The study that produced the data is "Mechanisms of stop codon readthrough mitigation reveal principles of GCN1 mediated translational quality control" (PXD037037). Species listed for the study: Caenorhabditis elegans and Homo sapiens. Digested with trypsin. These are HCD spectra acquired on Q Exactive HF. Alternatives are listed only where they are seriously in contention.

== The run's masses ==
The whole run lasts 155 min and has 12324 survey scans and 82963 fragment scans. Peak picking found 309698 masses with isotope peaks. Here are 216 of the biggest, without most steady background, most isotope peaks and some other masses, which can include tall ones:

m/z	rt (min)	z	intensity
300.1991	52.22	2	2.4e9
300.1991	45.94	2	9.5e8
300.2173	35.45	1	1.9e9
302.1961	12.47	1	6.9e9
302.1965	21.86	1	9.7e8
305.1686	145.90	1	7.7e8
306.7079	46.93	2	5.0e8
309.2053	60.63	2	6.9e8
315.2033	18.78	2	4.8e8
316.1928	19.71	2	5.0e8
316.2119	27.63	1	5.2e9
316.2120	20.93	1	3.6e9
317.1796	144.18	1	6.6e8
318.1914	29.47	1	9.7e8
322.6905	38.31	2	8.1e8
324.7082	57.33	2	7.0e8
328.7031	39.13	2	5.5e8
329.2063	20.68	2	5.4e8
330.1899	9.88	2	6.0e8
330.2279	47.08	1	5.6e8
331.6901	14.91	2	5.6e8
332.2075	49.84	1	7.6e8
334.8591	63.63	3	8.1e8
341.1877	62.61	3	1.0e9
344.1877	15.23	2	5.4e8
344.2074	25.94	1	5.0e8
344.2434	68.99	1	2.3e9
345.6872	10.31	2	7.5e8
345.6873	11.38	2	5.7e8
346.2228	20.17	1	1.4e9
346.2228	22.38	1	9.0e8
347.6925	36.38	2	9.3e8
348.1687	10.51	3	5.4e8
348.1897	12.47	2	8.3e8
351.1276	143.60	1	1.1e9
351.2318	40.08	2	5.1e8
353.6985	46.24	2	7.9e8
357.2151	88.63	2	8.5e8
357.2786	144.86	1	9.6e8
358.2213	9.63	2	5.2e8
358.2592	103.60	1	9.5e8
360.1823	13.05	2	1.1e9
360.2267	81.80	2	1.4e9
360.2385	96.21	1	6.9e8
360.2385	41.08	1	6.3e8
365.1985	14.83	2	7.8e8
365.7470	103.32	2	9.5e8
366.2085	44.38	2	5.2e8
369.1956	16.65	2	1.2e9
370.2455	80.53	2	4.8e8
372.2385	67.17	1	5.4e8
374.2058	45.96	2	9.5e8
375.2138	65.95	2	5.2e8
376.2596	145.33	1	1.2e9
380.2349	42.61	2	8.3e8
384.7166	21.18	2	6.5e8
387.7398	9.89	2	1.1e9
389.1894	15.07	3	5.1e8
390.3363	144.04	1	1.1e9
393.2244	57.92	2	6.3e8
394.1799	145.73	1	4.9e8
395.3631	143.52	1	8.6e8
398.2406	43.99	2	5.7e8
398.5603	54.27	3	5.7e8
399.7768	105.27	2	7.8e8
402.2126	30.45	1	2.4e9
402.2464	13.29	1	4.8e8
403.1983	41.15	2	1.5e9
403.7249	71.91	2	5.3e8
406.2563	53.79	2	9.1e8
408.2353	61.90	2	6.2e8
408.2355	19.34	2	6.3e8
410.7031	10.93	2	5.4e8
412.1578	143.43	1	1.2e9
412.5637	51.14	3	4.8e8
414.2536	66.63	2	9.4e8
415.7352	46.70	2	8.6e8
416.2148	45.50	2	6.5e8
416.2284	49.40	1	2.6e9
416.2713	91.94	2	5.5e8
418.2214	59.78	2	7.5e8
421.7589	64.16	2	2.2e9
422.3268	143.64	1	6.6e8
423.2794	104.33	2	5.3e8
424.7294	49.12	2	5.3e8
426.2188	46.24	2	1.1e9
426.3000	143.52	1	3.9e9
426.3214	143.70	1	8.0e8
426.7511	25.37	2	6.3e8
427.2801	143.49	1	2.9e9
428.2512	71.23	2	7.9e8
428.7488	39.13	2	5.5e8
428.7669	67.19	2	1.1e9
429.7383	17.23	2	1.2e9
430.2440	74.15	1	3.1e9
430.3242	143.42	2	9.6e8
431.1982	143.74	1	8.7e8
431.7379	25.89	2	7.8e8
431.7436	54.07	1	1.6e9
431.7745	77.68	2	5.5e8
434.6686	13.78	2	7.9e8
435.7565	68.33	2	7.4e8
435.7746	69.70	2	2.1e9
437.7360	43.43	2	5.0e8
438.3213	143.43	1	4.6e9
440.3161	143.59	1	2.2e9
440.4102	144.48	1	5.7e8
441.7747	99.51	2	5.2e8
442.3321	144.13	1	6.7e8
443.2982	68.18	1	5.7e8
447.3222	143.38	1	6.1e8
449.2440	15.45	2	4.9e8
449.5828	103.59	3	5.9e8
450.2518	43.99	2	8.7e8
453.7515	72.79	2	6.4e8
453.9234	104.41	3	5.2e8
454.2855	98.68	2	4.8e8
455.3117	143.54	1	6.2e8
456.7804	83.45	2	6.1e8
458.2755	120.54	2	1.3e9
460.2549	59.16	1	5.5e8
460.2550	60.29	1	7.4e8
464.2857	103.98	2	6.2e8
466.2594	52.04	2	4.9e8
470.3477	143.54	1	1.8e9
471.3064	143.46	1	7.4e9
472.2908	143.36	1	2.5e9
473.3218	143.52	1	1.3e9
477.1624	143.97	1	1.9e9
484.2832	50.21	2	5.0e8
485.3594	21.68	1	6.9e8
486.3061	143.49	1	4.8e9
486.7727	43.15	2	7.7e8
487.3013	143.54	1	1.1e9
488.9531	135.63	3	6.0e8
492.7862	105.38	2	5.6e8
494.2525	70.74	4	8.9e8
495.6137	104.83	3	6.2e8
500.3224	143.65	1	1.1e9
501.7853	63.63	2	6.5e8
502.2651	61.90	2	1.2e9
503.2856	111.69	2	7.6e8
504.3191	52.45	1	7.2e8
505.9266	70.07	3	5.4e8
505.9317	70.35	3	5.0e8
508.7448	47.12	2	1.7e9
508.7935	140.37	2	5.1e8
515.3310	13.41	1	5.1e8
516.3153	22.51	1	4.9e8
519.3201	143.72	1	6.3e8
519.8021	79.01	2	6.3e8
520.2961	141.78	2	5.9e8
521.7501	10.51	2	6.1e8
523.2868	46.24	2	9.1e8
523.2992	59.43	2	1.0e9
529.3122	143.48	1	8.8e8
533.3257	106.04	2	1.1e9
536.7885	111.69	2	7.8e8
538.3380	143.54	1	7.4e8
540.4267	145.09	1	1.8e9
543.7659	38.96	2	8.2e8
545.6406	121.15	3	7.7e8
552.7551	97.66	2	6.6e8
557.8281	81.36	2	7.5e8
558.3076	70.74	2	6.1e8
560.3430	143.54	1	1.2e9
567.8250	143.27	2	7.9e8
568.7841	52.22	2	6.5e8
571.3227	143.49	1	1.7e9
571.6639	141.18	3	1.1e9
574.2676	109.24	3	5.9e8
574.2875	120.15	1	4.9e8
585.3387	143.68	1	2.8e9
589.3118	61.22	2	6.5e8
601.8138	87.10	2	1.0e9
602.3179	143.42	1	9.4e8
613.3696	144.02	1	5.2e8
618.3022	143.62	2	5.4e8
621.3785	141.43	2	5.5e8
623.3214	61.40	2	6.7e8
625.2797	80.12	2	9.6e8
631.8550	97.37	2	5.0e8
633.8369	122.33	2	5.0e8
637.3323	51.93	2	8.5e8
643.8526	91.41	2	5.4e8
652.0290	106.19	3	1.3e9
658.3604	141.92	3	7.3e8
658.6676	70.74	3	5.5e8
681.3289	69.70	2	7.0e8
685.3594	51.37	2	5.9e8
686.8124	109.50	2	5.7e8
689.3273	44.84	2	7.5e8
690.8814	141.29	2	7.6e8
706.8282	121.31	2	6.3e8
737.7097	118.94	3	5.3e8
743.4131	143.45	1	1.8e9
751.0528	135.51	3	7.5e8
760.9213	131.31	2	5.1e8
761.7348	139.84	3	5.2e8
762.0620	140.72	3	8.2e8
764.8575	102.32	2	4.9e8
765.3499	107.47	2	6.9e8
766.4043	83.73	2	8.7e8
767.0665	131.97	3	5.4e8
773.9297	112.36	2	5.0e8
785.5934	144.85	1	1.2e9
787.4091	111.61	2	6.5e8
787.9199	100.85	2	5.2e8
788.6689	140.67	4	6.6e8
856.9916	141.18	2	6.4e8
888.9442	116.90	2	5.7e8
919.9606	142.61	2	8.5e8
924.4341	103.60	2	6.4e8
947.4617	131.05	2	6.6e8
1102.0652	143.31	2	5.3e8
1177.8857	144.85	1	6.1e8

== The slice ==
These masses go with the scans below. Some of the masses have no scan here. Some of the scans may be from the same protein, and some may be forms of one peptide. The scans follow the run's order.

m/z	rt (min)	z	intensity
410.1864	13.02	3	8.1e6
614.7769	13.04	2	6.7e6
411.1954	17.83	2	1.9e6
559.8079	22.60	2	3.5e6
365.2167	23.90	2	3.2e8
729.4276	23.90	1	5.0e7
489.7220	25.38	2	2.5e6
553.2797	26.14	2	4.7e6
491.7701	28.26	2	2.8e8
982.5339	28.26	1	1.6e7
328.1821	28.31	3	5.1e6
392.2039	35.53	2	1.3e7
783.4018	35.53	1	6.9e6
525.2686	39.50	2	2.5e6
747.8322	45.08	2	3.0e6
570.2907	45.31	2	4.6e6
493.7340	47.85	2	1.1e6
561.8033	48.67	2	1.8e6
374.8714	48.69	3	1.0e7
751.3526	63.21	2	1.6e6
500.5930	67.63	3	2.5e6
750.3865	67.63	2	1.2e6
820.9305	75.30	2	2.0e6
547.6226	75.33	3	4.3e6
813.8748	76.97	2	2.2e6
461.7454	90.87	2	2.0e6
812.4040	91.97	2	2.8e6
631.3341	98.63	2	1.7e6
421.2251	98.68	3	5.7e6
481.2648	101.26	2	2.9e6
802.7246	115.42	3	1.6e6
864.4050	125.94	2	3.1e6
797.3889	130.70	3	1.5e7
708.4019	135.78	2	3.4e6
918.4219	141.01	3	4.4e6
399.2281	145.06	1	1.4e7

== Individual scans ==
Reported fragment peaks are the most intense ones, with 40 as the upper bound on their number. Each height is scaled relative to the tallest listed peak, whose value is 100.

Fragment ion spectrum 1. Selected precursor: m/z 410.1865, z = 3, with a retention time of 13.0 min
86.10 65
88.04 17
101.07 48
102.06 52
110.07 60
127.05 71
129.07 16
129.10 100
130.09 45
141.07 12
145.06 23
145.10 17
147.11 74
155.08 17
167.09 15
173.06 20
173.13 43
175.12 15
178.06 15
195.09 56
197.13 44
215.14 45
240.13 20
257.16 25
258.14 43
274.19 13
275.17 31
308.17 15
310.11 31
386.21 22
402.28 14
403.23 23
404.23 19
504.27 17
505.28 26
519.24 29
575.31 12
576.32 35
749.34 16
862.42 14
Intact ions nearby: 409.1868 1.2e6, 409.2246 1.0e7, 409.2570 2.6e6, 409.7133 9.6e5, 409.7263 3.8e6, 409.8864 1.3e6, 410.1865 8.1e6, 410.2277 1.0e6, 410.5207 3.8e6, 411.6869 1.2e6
Possible peptides: {"GDGHLTEDEQK": "99%"}
Source protein: U5 small nuclear ribonucleoprotein 200 kDa helicase (snrp-200, Q9U2G0)
Labelled peaks: 147.11 y1, 275.17 y2, 519.24 y4, 749.34 y6, 862.42 y7, 173.06 b2, 129.10 y1-H2O, 130.09 y1-NH3, 257.16 y2-H2O, 258.14 y2-NH3, 386.21 y3-H2O, 145.06 a2, 308.17 internal GHL, 310.11 internal DGH, 86.10 immonium L/I, 88.04 immonium D, 101.07 immonium Q, 102.06 immonium E, 110.07 immonium H

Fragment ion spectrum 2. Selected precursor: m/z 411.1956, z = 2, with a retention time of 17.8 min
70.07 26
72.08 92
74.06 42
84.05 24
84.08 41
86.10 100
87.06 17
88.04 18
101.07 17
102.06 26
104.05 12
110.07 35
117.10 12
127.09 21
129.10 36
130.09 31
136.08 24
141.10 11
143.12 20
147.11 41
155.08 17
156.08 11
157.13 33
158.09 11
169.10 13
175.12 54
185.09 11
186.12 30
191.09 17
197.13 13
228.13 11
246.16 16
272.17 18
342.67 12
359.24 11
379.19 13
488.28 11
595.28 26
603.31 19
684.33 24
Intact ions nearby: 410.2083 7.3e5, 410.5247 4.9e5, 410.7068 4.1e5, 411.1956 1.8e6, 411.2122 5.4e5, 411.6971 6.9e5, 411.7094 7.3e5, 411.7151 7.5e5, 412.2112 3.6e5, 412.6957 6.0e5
Possible peptides: {"M[Oxidation]ADELAR": "60%", "M[Oxidation]ADEIAR": "35%"}
Source protein: U5 small nuclear ribonucleoprotein 200 kDa helicase (snrp-200, Q9U2G0)
Labelled peaks for the leading candidate: 175.12 y1, 246.16 y2, 359.24 y3, 488.28 y4, 603.31 y5, 158.09 y1-NH3, 155.08 b2-CH4SO, 191.09 a2, 379.19 prec-CH4SO^2, 84.05 immonium E-H2O, 86.10 immonium L/I, 88.04 immonium D, 102.06 immonium E, 104.05 immonium M

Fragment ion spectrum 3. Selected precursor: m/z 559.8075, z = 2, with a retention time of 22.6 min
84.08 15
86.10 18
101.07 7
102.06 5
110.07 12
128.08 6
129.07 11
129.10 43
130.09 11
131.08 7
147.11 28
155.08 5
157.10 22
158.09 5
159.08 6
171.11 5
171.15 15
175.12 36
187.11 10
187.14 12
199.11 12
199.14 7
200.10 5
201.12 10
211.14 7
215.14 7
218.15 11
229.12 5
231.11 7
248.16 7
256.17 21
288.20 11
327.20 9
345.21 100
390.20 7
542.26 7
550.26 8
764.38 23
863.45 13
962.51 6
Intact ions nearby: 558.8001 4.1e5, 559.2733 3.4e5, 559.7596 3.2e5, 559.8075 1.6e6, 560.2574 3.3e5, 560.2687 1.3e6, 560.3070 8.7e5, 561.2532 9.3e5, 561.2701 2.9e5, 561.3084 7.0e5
Possible peptides: {"GVVVSTK[Carboxymethyl]NEK": "70%"}
Source protein: Large ribosomal subunit protein eL28 (rpl-28, Q21930), if the peptide is right
Labelled peaks: 147.11 y1, 390.20 y3, 764.38 y6, 863.45 y7, 962.51 y8, 157.10 b2, 256.17 b3, 130.09 y1-NH3, 129.10 a2, 84.08 immonium K-NH3, 102.06 immonium E

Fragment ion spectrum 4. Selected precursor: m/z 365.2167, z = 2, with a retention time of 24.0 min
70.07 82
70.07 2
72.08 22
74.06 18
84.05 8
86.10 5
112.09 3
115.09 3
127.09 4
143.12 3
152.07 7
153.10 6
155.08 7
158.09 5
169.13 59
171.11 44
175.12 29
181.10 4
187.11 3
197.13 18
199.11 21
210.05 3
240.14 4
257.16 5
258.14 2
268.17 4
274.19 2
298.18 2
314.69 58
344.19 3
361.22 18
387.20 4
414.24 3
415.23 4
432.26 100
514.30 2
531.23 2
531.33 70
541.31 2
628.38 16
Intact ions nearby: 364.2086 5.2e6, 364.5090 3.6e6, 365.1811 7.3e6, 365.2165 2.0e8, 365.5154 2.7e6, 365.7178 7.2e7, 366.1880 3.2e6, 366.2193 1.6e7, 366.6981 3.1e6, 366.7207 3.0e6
Possible peptides: {"TPVASVR": "99%"}
Source protein: Large ribosomal subunit protein eL28 (rpl-28, Q21930)
Labelled peaks: 175.12 y1, 274.19 y2, 361.22 y3, 432.26 y4, 531.33 y5, 628.38 y6, 314.69 y6^2, 199.11 b2, 298.18 b3, 158.09 y1-NH3, 257.16 y2-NH3, 344.19 y3-NH3, 414.24 y4-H2O, 415.23 y4-NH3, 514.30 y5-NH3, 181.10 b2-H2O, 74.06 a1, 171.11 a2, 169.13 internal PV-CO, 187.11 internal SV, 197.13 internal PV, 240.14 internal VAS-H2O, 258.14 internal VAS, 268.17 internal PVA, 70.07 immonium P, 72.08 immonium V, 112.09 immonium R-NH3

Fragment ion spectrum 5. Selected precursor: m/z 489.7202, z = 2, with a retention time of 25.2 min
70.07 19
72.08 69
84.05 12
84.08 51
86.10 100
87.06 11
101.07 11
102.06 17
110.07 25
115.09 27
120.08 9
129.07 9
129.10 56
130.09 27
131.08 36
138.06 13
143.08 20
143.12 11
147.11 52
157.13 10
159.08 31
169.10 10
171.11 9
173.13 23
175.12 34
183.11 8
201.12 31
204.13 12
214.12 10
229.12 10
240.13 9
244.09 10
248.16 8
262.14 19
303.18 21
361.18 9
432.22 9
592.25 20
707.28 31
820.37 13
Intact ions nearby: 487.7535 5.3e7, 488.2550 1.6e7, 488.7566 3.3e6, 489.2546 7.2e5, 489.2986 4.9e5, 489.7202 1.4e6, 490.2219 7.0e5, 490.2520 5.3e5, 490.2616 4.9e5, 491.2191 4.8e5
Possible peptides: {"SALDC[Carbamidomethyl]AGER": "99%"}
Source protein: Ankyrin repeat and LEM domain-containing protein 2 homolog (lem-4, H2KZB2)
Labelled peaks: 175.12 y1, 361.18 y3, 432.22 y4, 592.25 y5, 707.28 y6, 820.37 y7, 159.08 b2, 131.08 a2, 84.05 immonium E-H2O, 86.10 immonium L/I, 102.06 immonium E

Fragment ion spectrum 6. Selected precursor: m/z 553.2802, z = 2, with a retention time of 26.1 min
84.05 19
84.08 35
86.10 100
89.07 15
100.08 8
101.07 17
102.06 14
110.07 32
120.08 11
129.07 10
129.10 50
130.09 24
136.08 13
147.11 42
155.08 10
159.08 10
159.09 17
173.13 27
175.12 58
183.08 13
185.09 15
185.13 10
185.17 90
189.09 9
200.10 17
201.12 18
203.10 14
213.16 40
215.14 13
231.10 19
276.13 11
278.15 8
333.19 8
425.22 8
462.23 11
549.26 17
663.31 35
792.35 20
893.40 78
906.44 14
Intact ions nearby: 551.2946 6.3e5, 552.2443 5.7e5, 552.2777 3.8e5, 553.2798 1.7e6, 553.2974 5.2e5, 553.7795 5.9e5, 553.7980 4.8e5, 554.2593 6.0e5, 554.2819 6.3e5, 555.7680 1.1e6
Possible peptides: {"VLTENSATDR": "99%"}
Source protein: Ankyrin repeat and LEM domain-containing protein 2 homolog (lem-4, H2KZB2)
Labelled peaks: 175.12 y1, 462.23 y4, 549.26 y5, 663.31 y6, 792.35 y7, 893.40 y8, 213.16 b2, 185.17 a2, 159.08 internal SA, 203.10 internal TE-CO, 215.14 internal LT, 231.10 internal TE, 84.05 immonium E-H2O, 86.10 immonium L/I, 102.06 immonium E

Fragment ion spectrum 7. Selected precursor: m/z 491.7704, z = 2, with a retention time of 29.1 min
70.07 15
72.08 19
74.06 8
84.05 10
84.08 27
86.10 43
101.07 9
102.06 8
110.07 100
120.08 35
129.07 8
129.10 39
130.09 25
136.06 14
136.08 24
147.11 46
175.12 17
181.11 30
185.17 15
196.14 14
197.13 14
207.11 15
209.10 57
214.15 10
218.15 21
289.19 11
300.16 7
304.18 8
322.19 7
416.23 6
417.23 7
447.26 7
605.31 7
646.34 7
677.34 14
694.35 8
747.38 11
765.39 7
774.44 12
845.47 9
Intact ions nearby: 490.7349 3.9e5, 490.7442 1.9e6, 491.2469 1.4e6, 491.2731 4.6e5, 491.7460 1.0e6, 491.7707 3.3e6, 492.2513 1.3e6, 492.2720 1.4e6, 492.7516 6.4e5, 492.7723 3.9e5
Possible peptides: {"HAIDVSAAAK": "99%"}
Source protein: Large ribosomal subunit protein eL28 (rpl-28, Q21930)
Labelled peaks: 147.11 y1, 218.15 y2, 289.19 y3, 447.26 y5, 774.44 y8, 845.47 y9, 209.10 b2, 322.19 b3, 694.35 b7, 765.39 b8, 129.10 y1-H2O, 130.09 y1-NH3, 304.18 b3-H2O, 605.31 b6-H2O, 747.38 b8-H2O, 181.11 a2, 300.16 internal AID, 72.08 immonium V, 84.08 immonium K-NH3, 86.10 immonium L/I, 110.07 immonium H

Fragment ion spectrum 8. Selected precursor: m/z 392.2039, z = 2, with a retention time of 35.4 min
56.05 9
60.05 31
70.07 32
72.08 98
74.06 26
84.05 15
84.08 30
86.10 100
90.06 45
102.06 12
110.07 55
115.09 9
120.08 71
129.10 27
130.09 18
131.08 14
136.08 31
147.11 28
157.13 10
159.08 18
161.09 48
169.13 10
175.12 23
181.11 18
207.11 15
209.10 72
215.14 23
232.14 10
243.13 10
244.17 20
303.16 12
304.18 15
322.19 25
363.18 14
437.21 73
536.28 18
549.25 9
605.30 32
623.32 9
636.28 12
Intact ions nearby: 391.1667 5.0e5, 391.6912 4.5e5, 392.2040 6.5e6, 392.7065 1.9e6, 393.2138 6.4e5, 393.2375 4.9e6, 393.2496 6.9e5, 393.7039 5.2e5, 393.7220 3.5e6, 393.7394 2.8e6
Compared with scan 7, the neutral mass is about 199.13 Da lighter. The peaks in common include scan 7's b2 and b3. Moved by the same mass: scan 7's y3 to 90.06 (y1 here).
Possible peptides: {"HAIDVSAA": "99%"}
Source protein: Large ribosomal subunit protein eL28 (rpl-28, Q21930)
Labelled peaks: 90.06 y1, 161.09 y2, 209.10 b2, 322.19 b3, 437.21 b4, 536.28 b5, 623.32 b6, 304.18 b3-H2O, 605.30 b6-H2O, 303.16 b6-H2O^2, 181.11 a2, 131.08 internal SA-CO, 159.08 internal SA, 60.05 immonium S, 72.08 immonium V, 86.10 immonium L/I, 110.07 immonium H

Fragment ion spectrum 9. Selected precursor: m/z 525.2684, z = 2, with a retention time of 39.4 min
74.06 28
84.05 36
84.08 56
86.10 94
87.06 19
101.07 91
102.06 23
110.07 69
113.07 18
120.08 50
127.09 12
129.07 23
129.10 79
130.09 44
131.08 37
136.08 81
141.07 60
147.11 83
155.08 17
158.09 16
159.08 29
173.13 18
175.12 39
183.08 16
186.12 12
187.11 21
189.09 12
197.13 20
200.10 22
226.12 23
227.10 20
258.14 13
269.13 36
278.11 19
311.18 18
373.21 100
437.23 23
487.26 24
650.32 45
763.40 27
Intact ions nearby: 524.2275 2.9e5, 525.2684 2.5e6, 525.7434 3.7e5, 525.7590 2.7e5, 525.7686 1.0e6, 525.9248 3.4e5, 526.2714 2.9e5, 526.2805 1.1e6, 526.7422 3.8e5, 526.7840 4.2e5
Possible peptides: {"GTQIYNPEK": "99%"}
Source protein: U5 small nuclear ribonucleoprotein 200 kDa helicase (snrp-200, Q9U2G0)
Labelled peaks: 147.11 y1, 373.21 y3, 487.26 y4, 650.32 y5, 763.40 y6, 159.08 b2, 129.10 y1-H2O, 130.09 y1-NH3, 258.14 y2-H2O, 437.23 y7-H2O^2, 141.07 b2-H2O, 269.13 b3-H2O, 131.08 a2, 227.10 internal PE, 278.11 internal YN, 74.06 immonium T, 84.05 immonium E-H2O, 84.08 immonium K-NH3, 86.10 immonium L/I, 87.06 immonium N, 101.07 immonium Q, 102.06 immonium E, 136.08 immonium Y

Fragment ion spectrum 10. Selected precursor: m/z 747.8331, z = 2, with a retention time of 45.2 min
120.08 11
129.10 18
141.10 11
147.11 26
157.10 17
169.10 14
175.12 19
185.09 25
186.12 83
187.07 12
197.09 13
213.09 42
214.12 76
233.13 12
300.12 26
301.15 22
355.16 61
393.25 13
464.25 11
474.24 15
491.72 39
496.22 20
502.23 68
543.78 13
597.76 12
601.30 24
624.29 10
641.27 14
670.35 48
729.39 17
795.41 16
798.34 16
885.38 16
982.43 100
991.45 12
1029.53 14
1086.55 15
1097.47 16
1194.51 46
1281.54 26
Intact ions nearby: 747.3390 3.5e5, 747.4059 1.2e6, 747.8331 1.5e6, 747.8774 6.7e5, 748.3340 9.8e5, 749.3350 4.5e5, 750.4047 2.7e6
Possible peptides: {"NVSPDPSSSC[Carbamidomethyl]GPYK": "99%"}
Source protein: Putative N(4)-(beta-N-acetylglucosaminyl)-L-asparaginase (R04B3.2, Q21697)
Labelled peaks: 147.11 y1, 464.25 y4, 624.29 y5, 798.34 y7, 885.38 y8, 982.43 y9, 491.72 y9^2, 1097.47 y10, 1194.51 y11, 597.76 y11^2, 1281.54 y12, 641.27 y12^2, 214.12 b2, 301.15 b3, 129.10 y1-H2O, 197.09 b2-NH3, 186.12 a2, 157.10 internal SP-CO, 185.09 internal SP, 213.09 internal PD, 300.12 internal SPD

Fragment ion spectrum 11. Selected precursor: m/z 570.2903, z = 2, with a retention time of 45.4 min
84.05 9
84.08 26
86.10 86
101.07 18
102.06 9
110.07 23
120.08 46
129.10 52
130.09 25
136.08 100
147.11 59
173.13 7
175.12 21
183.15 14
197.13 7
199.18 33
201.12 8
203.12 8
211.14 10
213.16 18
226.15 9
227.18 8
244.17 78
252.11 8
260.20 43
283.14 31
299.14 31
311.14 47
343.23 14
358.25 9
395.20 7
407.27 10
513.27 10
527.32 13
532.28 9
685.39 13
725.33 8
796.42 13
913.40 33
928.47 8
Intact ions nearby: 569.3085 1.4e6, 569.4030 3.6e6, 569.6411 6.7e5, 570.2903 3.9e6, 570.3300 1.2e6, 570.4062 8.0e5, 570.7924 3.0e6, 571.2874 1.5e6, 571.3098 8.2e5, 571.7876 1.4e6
Possible peptides: {"LLSTSNEYGR": "80%", "ITVTGGDTYGR": "10%"}
Source protein: Tyrosine-protein phosphatase Lar-like (ptp-3, Q9BMN8), if the peptide is right
Labelled peaks for the leading candidate: 175.12 y1, 395.20 y3, 725.33 y6, 913.40 y8, 227.18 b2, 311.14 y5-NH3^2, 199.18 a2, 84.05 immonium E-H2O, 86.10 immonium L/I, 102.06 immonium E, 136.08 immonium Y

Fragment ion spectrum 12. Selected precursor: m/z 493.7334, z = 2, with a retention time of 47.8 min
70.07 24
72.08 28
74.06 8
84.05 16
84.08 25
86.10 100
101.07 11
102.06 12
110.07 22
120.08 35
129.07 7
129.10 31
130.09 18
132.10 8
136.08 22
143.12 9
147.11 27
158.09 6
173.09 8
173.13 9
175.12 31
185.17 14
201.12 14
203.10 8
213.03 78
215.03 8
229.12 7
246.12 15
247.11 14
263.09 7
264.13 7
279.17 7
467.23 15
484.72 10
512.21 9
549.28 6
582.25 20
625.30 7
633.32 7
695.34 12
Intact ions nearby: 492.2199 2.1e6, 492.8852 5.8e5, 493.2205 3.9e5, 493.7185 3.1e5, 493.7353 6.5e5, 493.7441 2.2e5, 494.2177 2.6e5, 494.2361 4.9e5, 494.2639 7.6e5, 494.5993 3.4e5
Possible peptides: {"QYIDYER": "98%"}
Source protein: Xenotropic and polytropic retrovirus receptor 1 homolog (CELE_Y39A1A.22, Q9XX10)
Labelled peaks: 175.12 y1, 467.23 y3, 582.25 y4, 695.34 y5, 158.09 y1-NH3, 101.07 a1, 264.13 a2, 484.72 prec-H2O^2, 84.05 immonium E-H2O, 86.10 immonium L/I, 102.06 immonium E, 136.08 immonium Y

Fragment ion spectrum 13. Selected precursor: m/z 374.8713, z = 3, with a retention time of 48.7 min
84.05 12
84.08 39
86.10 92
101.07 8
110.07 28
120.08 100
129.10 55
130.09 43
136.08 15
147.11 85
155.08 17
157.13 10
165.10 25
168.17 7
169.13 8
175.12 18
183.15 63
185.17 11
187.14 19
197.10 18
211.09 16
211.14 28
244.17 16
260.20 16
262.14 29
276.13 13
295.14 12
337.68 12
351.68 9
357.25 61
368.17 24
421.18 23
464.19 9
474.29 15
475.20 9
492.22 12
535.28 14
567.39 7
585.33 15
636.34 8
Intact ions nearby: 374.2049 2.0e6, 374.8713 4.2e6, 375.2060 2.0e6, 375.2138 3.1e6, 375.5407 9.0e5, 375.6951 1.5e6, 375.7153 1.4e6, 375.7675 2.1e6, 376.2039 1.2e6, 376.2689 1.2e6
Possible peptides: {"M[Oxidation]AEHAPIPIK": "90%"}
Source protein: U5 small nuclear ribonucleoprotein 200 kDa helicase (snrp-200, Q9U2G0)
Labelled peaks: 147.11 y1, 260.20 y2, 357.25 y3, 567.39 y5, 129.10 y1-H2O, 130.09 y1-NH3, 155.08 b2-CH4SO, 421.18 b4-CH4SO, 492.22 b5-CH4SO, 84.05 immonium E-H2O, 84.08 immonium K-NH3, 86.10 immonium L/I, 110.07 immonium H

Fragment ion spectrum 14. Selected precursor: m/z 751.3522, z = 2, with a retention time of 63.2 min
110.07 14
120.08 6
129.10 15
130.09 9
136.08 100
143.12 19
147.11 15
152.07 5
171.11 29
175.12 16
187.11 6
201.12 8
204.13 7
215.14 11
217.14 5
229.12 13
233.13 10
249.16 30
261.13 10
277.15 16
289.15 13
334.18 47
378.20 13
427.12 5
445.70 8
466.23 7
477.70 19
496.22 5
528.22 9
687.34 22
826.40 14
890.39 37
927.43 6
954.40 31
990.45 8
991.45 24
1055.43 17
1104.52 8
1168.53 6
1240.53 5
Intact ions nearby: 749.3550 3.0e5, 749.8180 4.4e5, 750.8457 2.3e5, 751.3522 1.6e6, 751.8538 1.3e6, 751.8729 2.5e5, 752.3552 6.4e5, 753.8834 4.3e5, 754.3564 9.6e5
Possible peptides: {"AVYITPM[Oxidation]EDM[Oxidation]ATK": "99%"}
Source protein: U5 small nuclear ribonucleoprotein 200 kDa helicase (snrp-200, Q9U2G0)
Labelled peaks: 147.11 y1, 466.23 y4, 954.40 y8, 477.70 y8^2, 1055.43 y9, 528.22 y9^2, 1168.53 y10, 171.11 b2, 334.18 b3, 129.10 y1-H2O, 130.09 y1-NH3, 890.39 y8-CH4SO, 445.70 y8-CH4SO^2, 991.45 y9-CH4SO, 496.22 y9-CH4SO^2, 1104.52 y10-CH4SO, 143.12 a2, 215.14 internal IT, 249.16 internal YI-CO, 277.15 internal YI, 378.20 internal YIT, 136.08 immonium Y

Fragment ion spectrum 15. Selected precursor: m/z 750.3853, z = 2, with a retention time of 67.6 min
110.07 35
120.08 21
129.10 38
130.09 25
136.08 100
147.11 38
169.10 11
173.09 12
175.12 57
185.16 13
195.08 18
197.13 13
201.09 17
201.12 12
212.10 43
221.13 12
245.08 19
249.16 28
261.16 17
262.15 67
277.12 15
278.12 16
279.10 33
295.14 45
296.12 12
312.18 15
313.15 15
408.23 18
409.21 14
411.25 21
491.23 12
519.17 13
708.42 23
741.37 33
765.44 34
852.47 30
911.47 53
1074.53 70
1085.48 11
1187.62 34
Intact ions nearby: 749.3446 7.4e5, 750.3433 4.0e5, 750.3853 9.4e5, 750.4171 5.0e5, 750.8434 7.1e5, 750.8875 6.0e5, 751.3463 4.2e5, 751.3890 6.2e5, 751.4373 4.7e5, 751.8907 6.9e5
Possible peptides: {"NPTLYGITHEQAR": "99%"}
Source protein: U5 small nuclear ribonucleoprotein 200 kDa helicase (snrp-200, Q9U2G0)
Labelled peaks: 175.12 y1, 741.37 y6, 911.47 y8, 1074.53 y9, 1187.62 y10, 212.10 b2, 313.15 b3, 195.08 b2-NH3, 295.14 b3-H2O, 296.12 b3-NH3, 408.23 b4-H2O, 409.21 b4-NH3, 110.07 immonium H, 136.08 immonium Y

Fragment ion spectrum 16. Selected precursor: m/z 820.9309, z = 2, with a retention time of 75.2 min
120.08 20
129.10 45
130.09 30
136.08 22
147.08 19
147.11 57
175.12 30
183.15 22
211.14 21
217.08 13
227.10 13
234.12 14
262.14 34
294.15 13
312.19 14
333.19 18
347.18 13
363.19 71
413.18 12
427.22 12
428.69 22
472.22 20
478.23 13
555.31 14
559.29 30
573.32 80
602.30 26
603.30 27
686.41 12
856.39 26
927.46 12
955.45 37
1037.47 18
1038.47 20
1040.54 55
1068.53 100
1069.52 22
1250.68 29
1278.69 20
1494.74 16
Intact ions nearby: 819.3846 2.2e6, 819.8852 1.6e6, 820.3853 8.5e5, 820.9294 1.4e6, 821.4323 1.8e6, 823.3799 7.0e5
Possible peptides: {"GREEPTGEVLPITDK": "99%"}
Source protein: U5 small nuclear ribonucleoprotein 200 kDa helicase (snrp-200, Q9U2G0)
Labelled peaks: 147.11 y1, 262.14 y2, 363.19 y3, 573.32 y5, 686.41 y6, 472.22 b4, 856.39 b8, 428.69 b8^2, 955.45 b9, 478.23 b9^2, 1068.53 b10, 1494.74 b14, 129.10 y1-H2O, 130.09 y1-NH3, 555.31 y5-H2O, 927.46 a9, 1040.54 a10, 183.15 internal LP-CO, 211.14 internal LP, 217.08 internal TD, 227.10 internal EP, 312.19 internal PIT, 427.22 internal PITD

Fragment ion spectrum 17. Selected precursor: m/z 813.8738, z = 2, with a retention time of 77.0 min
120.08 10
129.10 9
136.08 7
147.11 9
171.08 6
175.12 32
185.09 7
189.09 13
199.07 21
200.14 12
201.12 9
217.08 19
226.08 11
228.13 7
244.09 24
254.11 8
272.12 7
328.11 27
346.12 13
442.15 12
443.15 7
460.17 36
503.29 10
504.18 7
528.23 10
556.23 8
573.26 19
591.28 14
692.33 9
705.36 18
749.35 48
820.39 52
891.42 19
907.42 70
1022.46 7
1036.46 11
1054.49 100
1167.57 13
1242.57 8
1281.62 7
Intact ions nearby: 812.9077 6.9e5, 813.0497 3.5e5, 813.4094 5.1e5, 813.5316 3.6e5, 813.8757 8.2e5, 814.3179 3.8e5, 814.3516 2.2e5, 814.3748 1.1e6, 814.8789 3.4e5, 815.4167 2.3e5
Possible peptides: {"DTENIFSAGTSSNGAR": "99%"}
Source protein: Putative N(4)-(beta-N-acetylglucosaminyl)-L-asparaginase (R04B3.2, Q21697)
Labelled peaks: 175.12 y1, 591.28 y6, 692.33 y7, 749.35 y8, 820.39 y9, 907.42 y10, 1054.49 y11, 1167.57 y12, 1281.62 y13, 217.08 b2, 346.12 b3, 460.17 b4, 573.26 b5, 1036.46 b10, 199.07 b2-H2O, 328.11 b3-H2O, 443.15 b4-NH3, 556.23 b5-NH3, 189.09 a2, 200.14 internal NI-CO, 226.08 internal EN-H2O, 228.13 internal NI, 244.09 internal EN, 120.08 immonium F

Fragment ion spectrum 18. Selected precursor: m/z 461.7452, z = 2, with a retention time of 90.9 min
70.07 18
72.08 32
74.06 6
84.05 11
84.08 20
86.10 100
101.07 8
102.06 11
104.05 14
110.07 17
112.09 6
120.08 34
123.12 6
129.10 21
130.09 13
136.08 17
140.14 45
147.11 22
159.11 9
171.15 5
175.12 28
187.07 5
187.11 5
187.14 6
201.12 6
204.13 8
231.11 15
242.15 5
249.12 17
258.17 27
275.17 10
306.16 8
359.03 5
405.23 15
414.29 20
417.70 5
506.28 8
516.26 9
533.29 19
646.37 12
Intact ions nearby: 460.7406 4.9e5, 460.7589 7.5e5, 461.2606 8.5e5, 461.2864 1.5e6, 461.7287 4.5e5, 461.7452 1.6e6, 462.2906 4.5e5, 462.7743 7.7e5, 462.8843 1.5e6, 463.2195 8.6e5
Possible peptides: {"EFLQVMR": "99%"}
Source protein: V-type proton ATPase 116 kDa subunit a 4 (vha-7, B2MZD0)
Labelled peaks: 175.12 y1, 306.16 y2, 405.23 y3, 533.29 y4, 646.37 y5, 516.26 y4-NH3, 102.06 a1, 249.12 a2, 242.15 internal LQ, 72.08 immonium V, 84.05 immonium E-H2O, 86.10 immonium L/I, 101.07 immonium Q, 104.05 immonium M, 112.09 immonium R-NH3, 120.08 immonium F

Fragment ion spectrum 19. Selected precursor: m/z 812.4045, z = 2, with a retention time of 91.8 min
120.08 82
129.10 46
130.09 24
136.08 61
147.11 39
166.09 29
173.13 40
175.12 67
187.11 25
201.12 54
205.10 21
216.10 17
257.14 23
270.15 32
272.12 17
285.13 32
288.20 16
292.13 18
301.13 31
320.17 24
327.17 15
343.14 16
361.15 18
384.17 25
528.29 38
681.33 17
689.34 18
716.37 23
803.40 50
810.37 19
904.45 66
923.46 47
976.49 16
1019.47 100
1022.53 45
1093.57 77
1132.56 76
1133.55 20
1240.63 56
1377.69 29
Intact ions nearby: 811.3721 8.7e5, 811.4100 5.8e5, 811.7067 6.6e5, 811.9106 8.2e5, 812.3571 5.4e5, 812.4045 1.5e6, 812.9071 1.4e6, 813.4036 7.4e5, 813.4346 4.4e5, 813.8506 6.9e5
Possible peptides: unidentified

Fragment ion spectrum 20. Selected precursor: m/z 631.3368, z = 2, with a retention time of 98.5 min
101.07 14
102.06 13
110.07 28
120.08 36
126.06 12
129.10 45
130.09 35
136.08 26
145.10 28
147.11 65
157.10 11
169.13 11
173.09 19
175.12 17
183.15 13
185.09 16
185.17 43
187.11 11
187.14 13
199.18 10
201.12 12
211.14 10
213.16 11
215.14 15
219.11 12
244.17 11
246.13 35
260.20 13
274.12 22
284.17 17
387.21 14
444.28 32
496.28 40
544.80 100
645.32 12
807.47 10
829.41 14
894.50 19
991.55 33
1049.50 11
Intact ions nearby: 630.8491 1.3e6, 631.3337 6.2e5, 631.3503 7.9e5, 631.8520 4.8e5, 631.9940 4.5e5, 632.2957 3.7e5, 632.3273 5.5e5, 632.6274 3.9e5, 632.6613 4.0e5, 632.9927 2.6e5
Possible peptides: {"LVDEFFQVHK": "90%"}
Source protein: V-type proton ATPase 116 kDa subunit a 4 (vha-7, B2MZD0)
Labelled peaks: 147.11 y1, 284.17 y2, 1049.50 y8, 213.16 b2, 129.10 y1-H2O, 130.09 y1-NH3, 185.17 a2, 101.07 immonium Q, 102.06 immonium E, 110.07 immonium H, 120.08 immonium F

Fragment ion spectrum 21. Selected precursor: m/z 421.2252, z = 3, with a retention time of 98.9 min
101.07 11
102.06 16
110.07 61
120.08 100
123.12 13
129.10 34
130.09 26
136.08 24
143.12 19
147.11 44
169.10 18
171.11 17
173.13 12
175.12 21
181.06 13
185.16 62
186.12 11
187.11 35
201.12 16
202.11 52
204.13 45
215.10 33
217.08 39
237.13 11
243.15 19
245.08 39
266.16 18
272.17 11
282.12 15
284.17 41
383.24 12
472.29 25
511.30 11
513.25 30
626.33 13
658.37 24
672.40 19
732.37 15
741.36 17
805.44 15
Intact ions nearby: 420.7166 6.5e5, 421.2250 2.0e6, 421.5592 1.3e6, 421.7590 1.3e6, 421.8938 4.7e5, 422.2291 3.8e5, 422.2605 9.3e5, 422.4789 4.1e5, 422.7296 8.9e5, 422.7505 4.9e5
Possible peptides: {"LVDEFFQVHK": "99%"}
Source protein: V-type proton ATPase 116 kDa subunit a 4 (vha-7, B2MZD0)
Labelled peaks: 147.11 y1, 284.17 y2, 383.24 y3, 511.30 y4, 658.37 y5, 805.44 y6, 129.10 y1-H2O, 130.09 y1-NH3, 266.16 y2-H2O, 185.16 a2, 101.07 immonium Q, 102.06 immonium E, 110.07 immonium H, 120.08 immonium F

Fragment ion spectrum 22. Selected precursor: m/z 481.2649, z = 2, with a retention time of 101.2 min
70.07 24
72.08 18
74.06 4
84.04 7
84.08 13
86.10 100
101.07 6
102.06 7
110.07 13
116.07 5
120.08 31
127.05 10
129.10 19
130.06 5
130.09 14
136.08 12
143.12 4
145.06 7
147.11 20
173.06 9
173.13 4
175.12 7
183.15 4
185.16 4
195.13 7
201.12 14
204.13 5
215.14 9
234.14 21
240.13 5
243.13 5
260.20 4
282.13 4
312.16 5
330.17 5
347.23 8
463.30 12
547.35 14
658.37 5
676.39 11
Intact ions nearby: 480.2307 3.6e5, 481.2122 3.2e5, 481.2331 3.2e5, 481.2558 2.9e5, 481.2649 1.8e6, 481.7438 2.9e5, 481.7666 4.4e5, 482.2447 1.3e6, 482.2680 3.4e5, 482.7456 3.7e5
Possible peptides: {"GDLESLLSK": "99%"}
Source protein: Xenotropic and polytropic retrovirus receptor 1 homolog (CELE_Y39A1A.22, Q9XX10)
Labelled peaks: 147.11 y1, 234.14 y2, 347.23 y3, 547.35 y5, 676.39 y6, 173.06 b2, 129.10 y1-H2O, 130.09 y1-NH3, 658.37 y6-H2O, 145.06 a2, 173.13 internal SL-CO, 201.12 internal SL, 215.14 internal LE-CO, 243.13 internal LE, 312.16 internal LES-H2O, 330.17 internal LES, 84.04 immonium E-H2O, 84.08 immonium K-NH3, 86.10 immonium L/I, 102.06 immonium E

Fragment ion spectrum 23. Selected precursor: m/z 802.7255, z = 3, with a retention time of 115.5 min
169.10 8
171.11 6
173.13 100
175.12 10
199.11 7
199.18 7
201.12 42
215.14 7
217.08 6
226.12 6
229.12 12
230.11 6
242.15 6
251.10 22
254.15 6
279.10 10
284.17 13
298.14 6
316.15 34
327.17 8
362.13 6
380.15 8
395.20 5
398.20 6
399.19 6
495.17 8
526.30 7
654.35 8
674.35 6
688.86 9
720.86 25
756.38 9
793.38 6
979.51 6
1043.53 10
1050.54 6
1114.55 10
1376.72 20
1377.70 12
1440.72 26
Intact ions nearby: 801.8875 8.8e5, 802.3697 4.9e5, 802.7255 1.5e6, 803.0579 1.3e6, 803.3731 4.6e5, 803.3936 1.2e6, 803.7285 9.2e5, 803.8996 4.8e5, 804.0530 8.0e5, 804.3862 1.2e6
Possible peptides: {"SIDYTDLSAPTQAEM[Oxidation]IQLEHK": "90%"}
Source protein: V-type proton ATPase 116 kDa subunit a 4 (vha-7, B2MZD0)
Labelled peaks: 284.17 y2, 526.30 y4, 654.35 y5, 1043.53 y8, 1114.55 y9, 1440.72 y12, 720.86 y12^2, 756.38 y13^2, 201.12 b2, 316.15 b3, 395.20 y3-H2O, 979.51 y8-CH4SO, 1376.72 y12-CH4SO, 688.86 y12-CH4SO^2, 298.14 b3-H2O, 173.13 a2, 169.10 internal AP, 171.11 internal PT-CO, 199.11 internal PT, 217.08 internal TD, 229.12 internal ID, 230.11 internal TQ, 242.15 internal IQ, 251.10 internal DY-CO, 279.10 internal DY, 327.17 internal PTQ, 362.13 internal DYT-H2O, 380.15 internal DYT, 398.20 internal APTQ, 495.17 internal DYTD

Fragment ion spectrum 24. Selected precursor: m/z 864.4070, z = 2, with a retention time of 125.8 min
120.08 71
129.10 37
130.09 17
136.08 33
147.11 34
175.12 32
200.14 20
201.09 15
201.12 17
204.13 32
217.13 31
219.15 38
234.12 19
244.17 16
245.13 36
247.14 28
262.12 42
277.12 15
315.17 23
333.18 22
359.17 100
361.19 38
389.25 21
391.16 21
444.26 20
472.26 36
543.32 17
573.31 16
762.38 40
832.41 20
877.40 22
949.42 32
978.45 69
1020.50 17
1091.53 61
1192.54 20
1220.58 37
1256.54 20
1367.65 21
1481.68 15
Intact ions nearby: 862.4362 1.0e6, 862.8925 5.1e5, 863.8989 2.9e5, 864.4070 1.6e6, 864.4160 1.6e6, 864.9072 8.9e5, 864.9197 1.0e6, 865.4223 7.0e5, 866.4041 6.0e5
Possible peptides: {"EAMDFLAYGDAPTTPK via the M+1 peak": "65%"}
Source protein: Ankyrin repeat and LEM domain-containing protein 2 homolog (lem-4, H2KZB2), if the peptide is right
Labelled peaks: 147.11 y1, 244.17 y2, 543.32 y5, 1020.50 y10, 201.09 b2, 129.10 y1-H2O, 130.09 y1-NH3, 120.08 immonium F, 136.08 immonium Y

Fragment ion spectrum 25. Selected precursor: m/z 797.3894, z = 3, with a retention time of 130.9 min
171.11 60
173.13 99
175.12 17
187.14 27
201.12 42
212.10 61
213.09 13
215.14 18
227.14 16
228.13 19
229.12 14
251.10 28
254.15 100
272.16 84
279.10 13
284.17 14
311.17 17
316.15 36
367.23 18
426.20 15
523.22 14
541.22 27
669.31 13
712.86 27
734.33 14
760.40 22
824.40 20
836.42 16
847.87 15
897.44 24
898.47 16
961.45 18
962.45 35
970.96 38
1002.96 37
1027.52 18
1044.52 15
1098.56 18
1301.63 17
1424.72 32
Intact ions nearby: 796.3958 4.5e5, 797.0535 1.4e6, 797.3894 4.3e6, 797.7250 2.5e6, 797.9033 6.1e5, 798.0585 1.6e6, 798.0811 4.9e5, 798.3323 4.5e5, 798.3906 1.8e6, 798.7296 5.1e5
Relative to scan 23, this peptide measures about 16.01 Da lighter. Recurring here: scan 23's b2, b3 and y2. Moved by the same mass, divided by the ion's charge: scan 23's y8 to 1027.52, y9 to 1098.56, y12 to 1424.72, y12^2 to 712.86.
Possible peptides: {"SIDYTDLSAPTQAEMIQLEHK": "90%", "GITLPNVDDVQEFHSTINSM[Oxidation]R via the M+1 peak": "5%"}
Source protein: V-type proton ATPase 116 kDa subunit a 4 (vha-7, B2MZD0)
Labelled peaks for the leading candidate: 284.17 y2, 1027.52 y8, 1098.56 y9, 1424.72 y12, 712.86 y12^2, 201.12 b2, 316.15 b3, 897.44 y16-NH3^2, 173.13 a2, 254.15 internal LSA-H2O, 272.16 internal LSA

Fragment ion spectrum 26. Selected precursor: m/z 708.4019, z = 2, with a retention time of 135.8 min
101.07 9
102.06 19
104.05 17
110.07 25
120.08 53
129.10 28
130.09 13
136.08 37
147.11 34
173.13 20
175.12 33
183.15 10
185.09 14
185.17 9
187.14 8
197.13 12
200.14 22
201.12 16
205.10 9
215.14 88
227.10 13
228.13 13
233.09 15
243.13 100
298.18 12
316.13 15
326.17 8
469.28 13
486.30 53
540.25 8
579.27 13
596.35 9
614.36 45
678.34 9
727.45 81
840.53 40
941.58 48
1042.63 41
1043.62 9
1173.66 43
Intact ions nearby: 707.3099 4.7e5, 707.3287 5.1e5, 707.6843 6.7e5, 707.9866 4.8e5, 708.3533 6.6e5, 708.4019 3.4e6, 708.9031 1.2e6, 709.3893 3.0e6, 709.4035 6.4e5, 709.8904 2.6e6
Possible peptides: {"LEMTTLIQPITR": "99%"}
Source protein: U5 small nuclear ribonucleoprotein 200 kDa helicase (snrp-200, Q9U2G0)
Labelled peaks: 175.12 y1, 486.30 y4, 614.36 y5, 727.45 y6, 840.53 y7, 941.58 y8, 1042.63 y9, 1173.66 y10, 243.13 b2, 469.28 y4-NH3, 596.35 y5-H2O, 215.14 a2, 205.10 internal MT-CO, 233.09 internal MT, 101.07 immonium Q, 102.06 immonium E, 104.05 immonium M

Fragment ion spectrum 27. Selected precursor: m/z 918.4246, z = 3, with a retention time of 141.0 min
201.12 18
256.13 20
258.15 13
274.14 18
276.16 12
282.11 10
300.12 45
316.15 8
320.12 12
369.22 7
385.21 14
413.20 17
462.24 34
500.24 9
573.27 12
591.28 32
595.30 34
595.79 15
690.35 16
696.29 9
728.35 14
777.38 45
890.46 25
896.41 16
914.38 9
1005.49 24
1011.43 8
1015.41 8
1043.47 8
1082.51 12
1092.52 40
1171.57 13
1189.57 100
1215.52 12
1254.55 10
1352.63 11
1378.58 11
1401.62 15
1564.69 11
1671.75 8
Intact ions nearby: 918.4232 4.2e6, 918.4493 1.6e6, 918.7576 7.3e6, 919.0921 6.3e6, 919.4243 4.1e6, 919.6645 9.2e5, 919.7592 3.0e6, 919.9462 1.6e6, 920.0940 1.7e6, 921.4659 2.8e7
Possible peptides: {"WDEK[Carboxymethyl]VHGSAEGFWIFIEDTDGEK": "25%"}
Source protein: U5 small nuclear ribonucleoprotein 200 kDa helicase (snrp-200, Q9U2G0), if the peptide is right
Labelled peaks: 276.16 y2, 1352.63 y11, 1254.55 b11, 1401.62 b12, 258.15 y2-H2O, 316.15 y3-NH3

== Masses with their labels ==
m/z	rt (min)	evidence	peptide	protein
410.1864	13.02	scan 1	GDGHLTEDEQK	snrp-200
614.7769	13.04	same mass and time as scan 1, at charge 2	GDGHLTEDEQK	snrp-200
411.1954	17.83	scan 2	M[Oxidation]ADELAR (I or L uncertain)	snrp-200
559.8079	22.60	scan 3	GVVVSTK[Carboxymethyl]NEK (uncertain)	rpl-28, if the peptide is right
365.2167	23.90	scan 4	TPVASVR	rpl-28
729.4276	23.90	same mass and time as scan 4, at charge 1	TPVASVR	rpl-28
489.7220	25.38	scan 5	SALDC[Carbamidomethyl]AGER	lem-4
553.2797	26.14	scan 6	VLTENSATDR	lem-4
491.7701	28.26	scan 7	HAIDVSAAAK	rpl-28
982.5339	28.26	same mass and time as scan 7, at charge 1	HAIDVSAAAK	rpl-28
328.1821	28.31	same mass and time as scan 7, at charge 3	HAIDVSAAAK	rpl-28
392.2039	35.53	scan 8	HAIDVSAA	rpl-28
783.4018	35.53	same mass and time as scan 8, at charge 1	HAIDVSAA	rpl-28
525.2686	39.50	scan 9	GTQIYNPEK	snrp-200
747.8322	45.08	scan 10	NVSPDPSSSC[Carbamidomethyl]GPYK	R04B3.2
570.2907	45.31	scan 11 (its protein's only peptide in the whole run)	LLSTSNEYGR (uncertain)	ptp-3, if the peptide is right (rests on one peptide)
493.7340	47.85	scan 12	QYIDYER	Xenotropic and polytropic retrovirus receptor 1 homolog (Q9XX10)
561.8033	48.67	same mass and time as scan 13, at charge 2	M[Oxidation]AEHAPIPIK	snrp-200
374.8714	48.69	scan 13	M[Oxidation]AEHAPIPIK	snrp-200
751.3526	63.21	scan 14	AVYITPM[Oxidation]EDM[Oxidation]ATK	snrp-200
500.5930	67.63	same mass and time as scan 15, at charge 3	NPTLYGITHEQAR	snrp-200
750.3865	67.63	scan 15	NPTLYGITHEQAR	snrp-200
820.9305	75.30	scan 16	GREEPTGEVLPITDK	snrp-200
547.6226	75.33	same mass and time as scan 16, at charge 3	GREEPTGEVLPITDK	snrp-200
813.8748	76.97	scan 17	DTENIFSAGTSSNGAR	R04B3.2
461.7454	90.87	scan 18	EFLQVMR	vha-7
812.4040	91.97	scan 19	unlabelled	-
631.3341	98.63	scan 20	LVDEFFQVHK	vha-7
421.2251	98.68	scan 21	LVDEFFQVHK	vha-7
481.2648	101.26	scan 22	GDLESLLSK	Xenotropic and polytropic retrovirus receptor 1 homolog (Q9XX10)
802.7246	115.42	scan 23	SIDYTDLSAPTQAEM[Oxidation]IQLEHK	vha-7
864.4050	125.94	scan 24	EAMDFLAYGDAPTTPK via the M+1 peak (uncertain)	lem-4, if the peptide is right
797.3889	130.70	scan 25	SIDYTDLSAPTQAEMIQLEHK	vha-7
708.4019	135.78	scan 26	LEMTTLIQPITR	snrp-200
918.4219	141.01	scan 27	WDEK[Carboxymethyl]VHGSAEGFWIFIEDTDGEK (only a guess)	snrp-200, if the peptide is right
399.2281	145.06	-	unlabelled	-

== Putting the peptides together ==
- Scans 1, 2, 9, 13, 14, 15, 16 and 26: 8 peptides of U5 small nuclear ribonucleoprotein 200 kDa helicase (snrp-200, Q9U2G0). These scans cover residues 1-7, 32-46, 240-250, 823-831, 925-937, 1033-1042, 1177-1188 and 1370-1382 of its 2145 residues. Scan 27 may belong here too.
- Scans 4, 7 and 8: 3 peptides of Large ribosomal subunit protein eL28 (rpl-28, Q21930). These scans cover residues 49-58 and 83-89 of its 126 residues. Scan 3 may belong here too.
- Scans 5 and 6: 2 peptides of Ankyrin repeat and LEM domain-containing protein 2 homolog (lem-4, H2KZB2). These scans cover residues 240-249 and 258-266 of its 603 residues. Scan 24 may belong here too.
- Scans 10 and 17: 2 peptides of Putative N(4)-(beta-N-acetylglucosaminyl)-L-asparaginase (R04B3.2, Q21697). These scans cover residues 168-181 and 219-234 of its 363 residues.
- Scans 12 and 22: 2 peptides of Xenotropic and polytropic retrovirus receptor 1 homolog (CELE_Y39A1A.22, Q9XX10). These scans cover residues 18-24 and 645-653 of its 710 residues.
- Scans 18, 20, 21, 23 and 25: 3 peptides of V-type proton ATPase 116 kDa subunit a 4 (vha-7, B2MZD0). These scans cover residues 371-391 and 418-434 of its 1210 residues.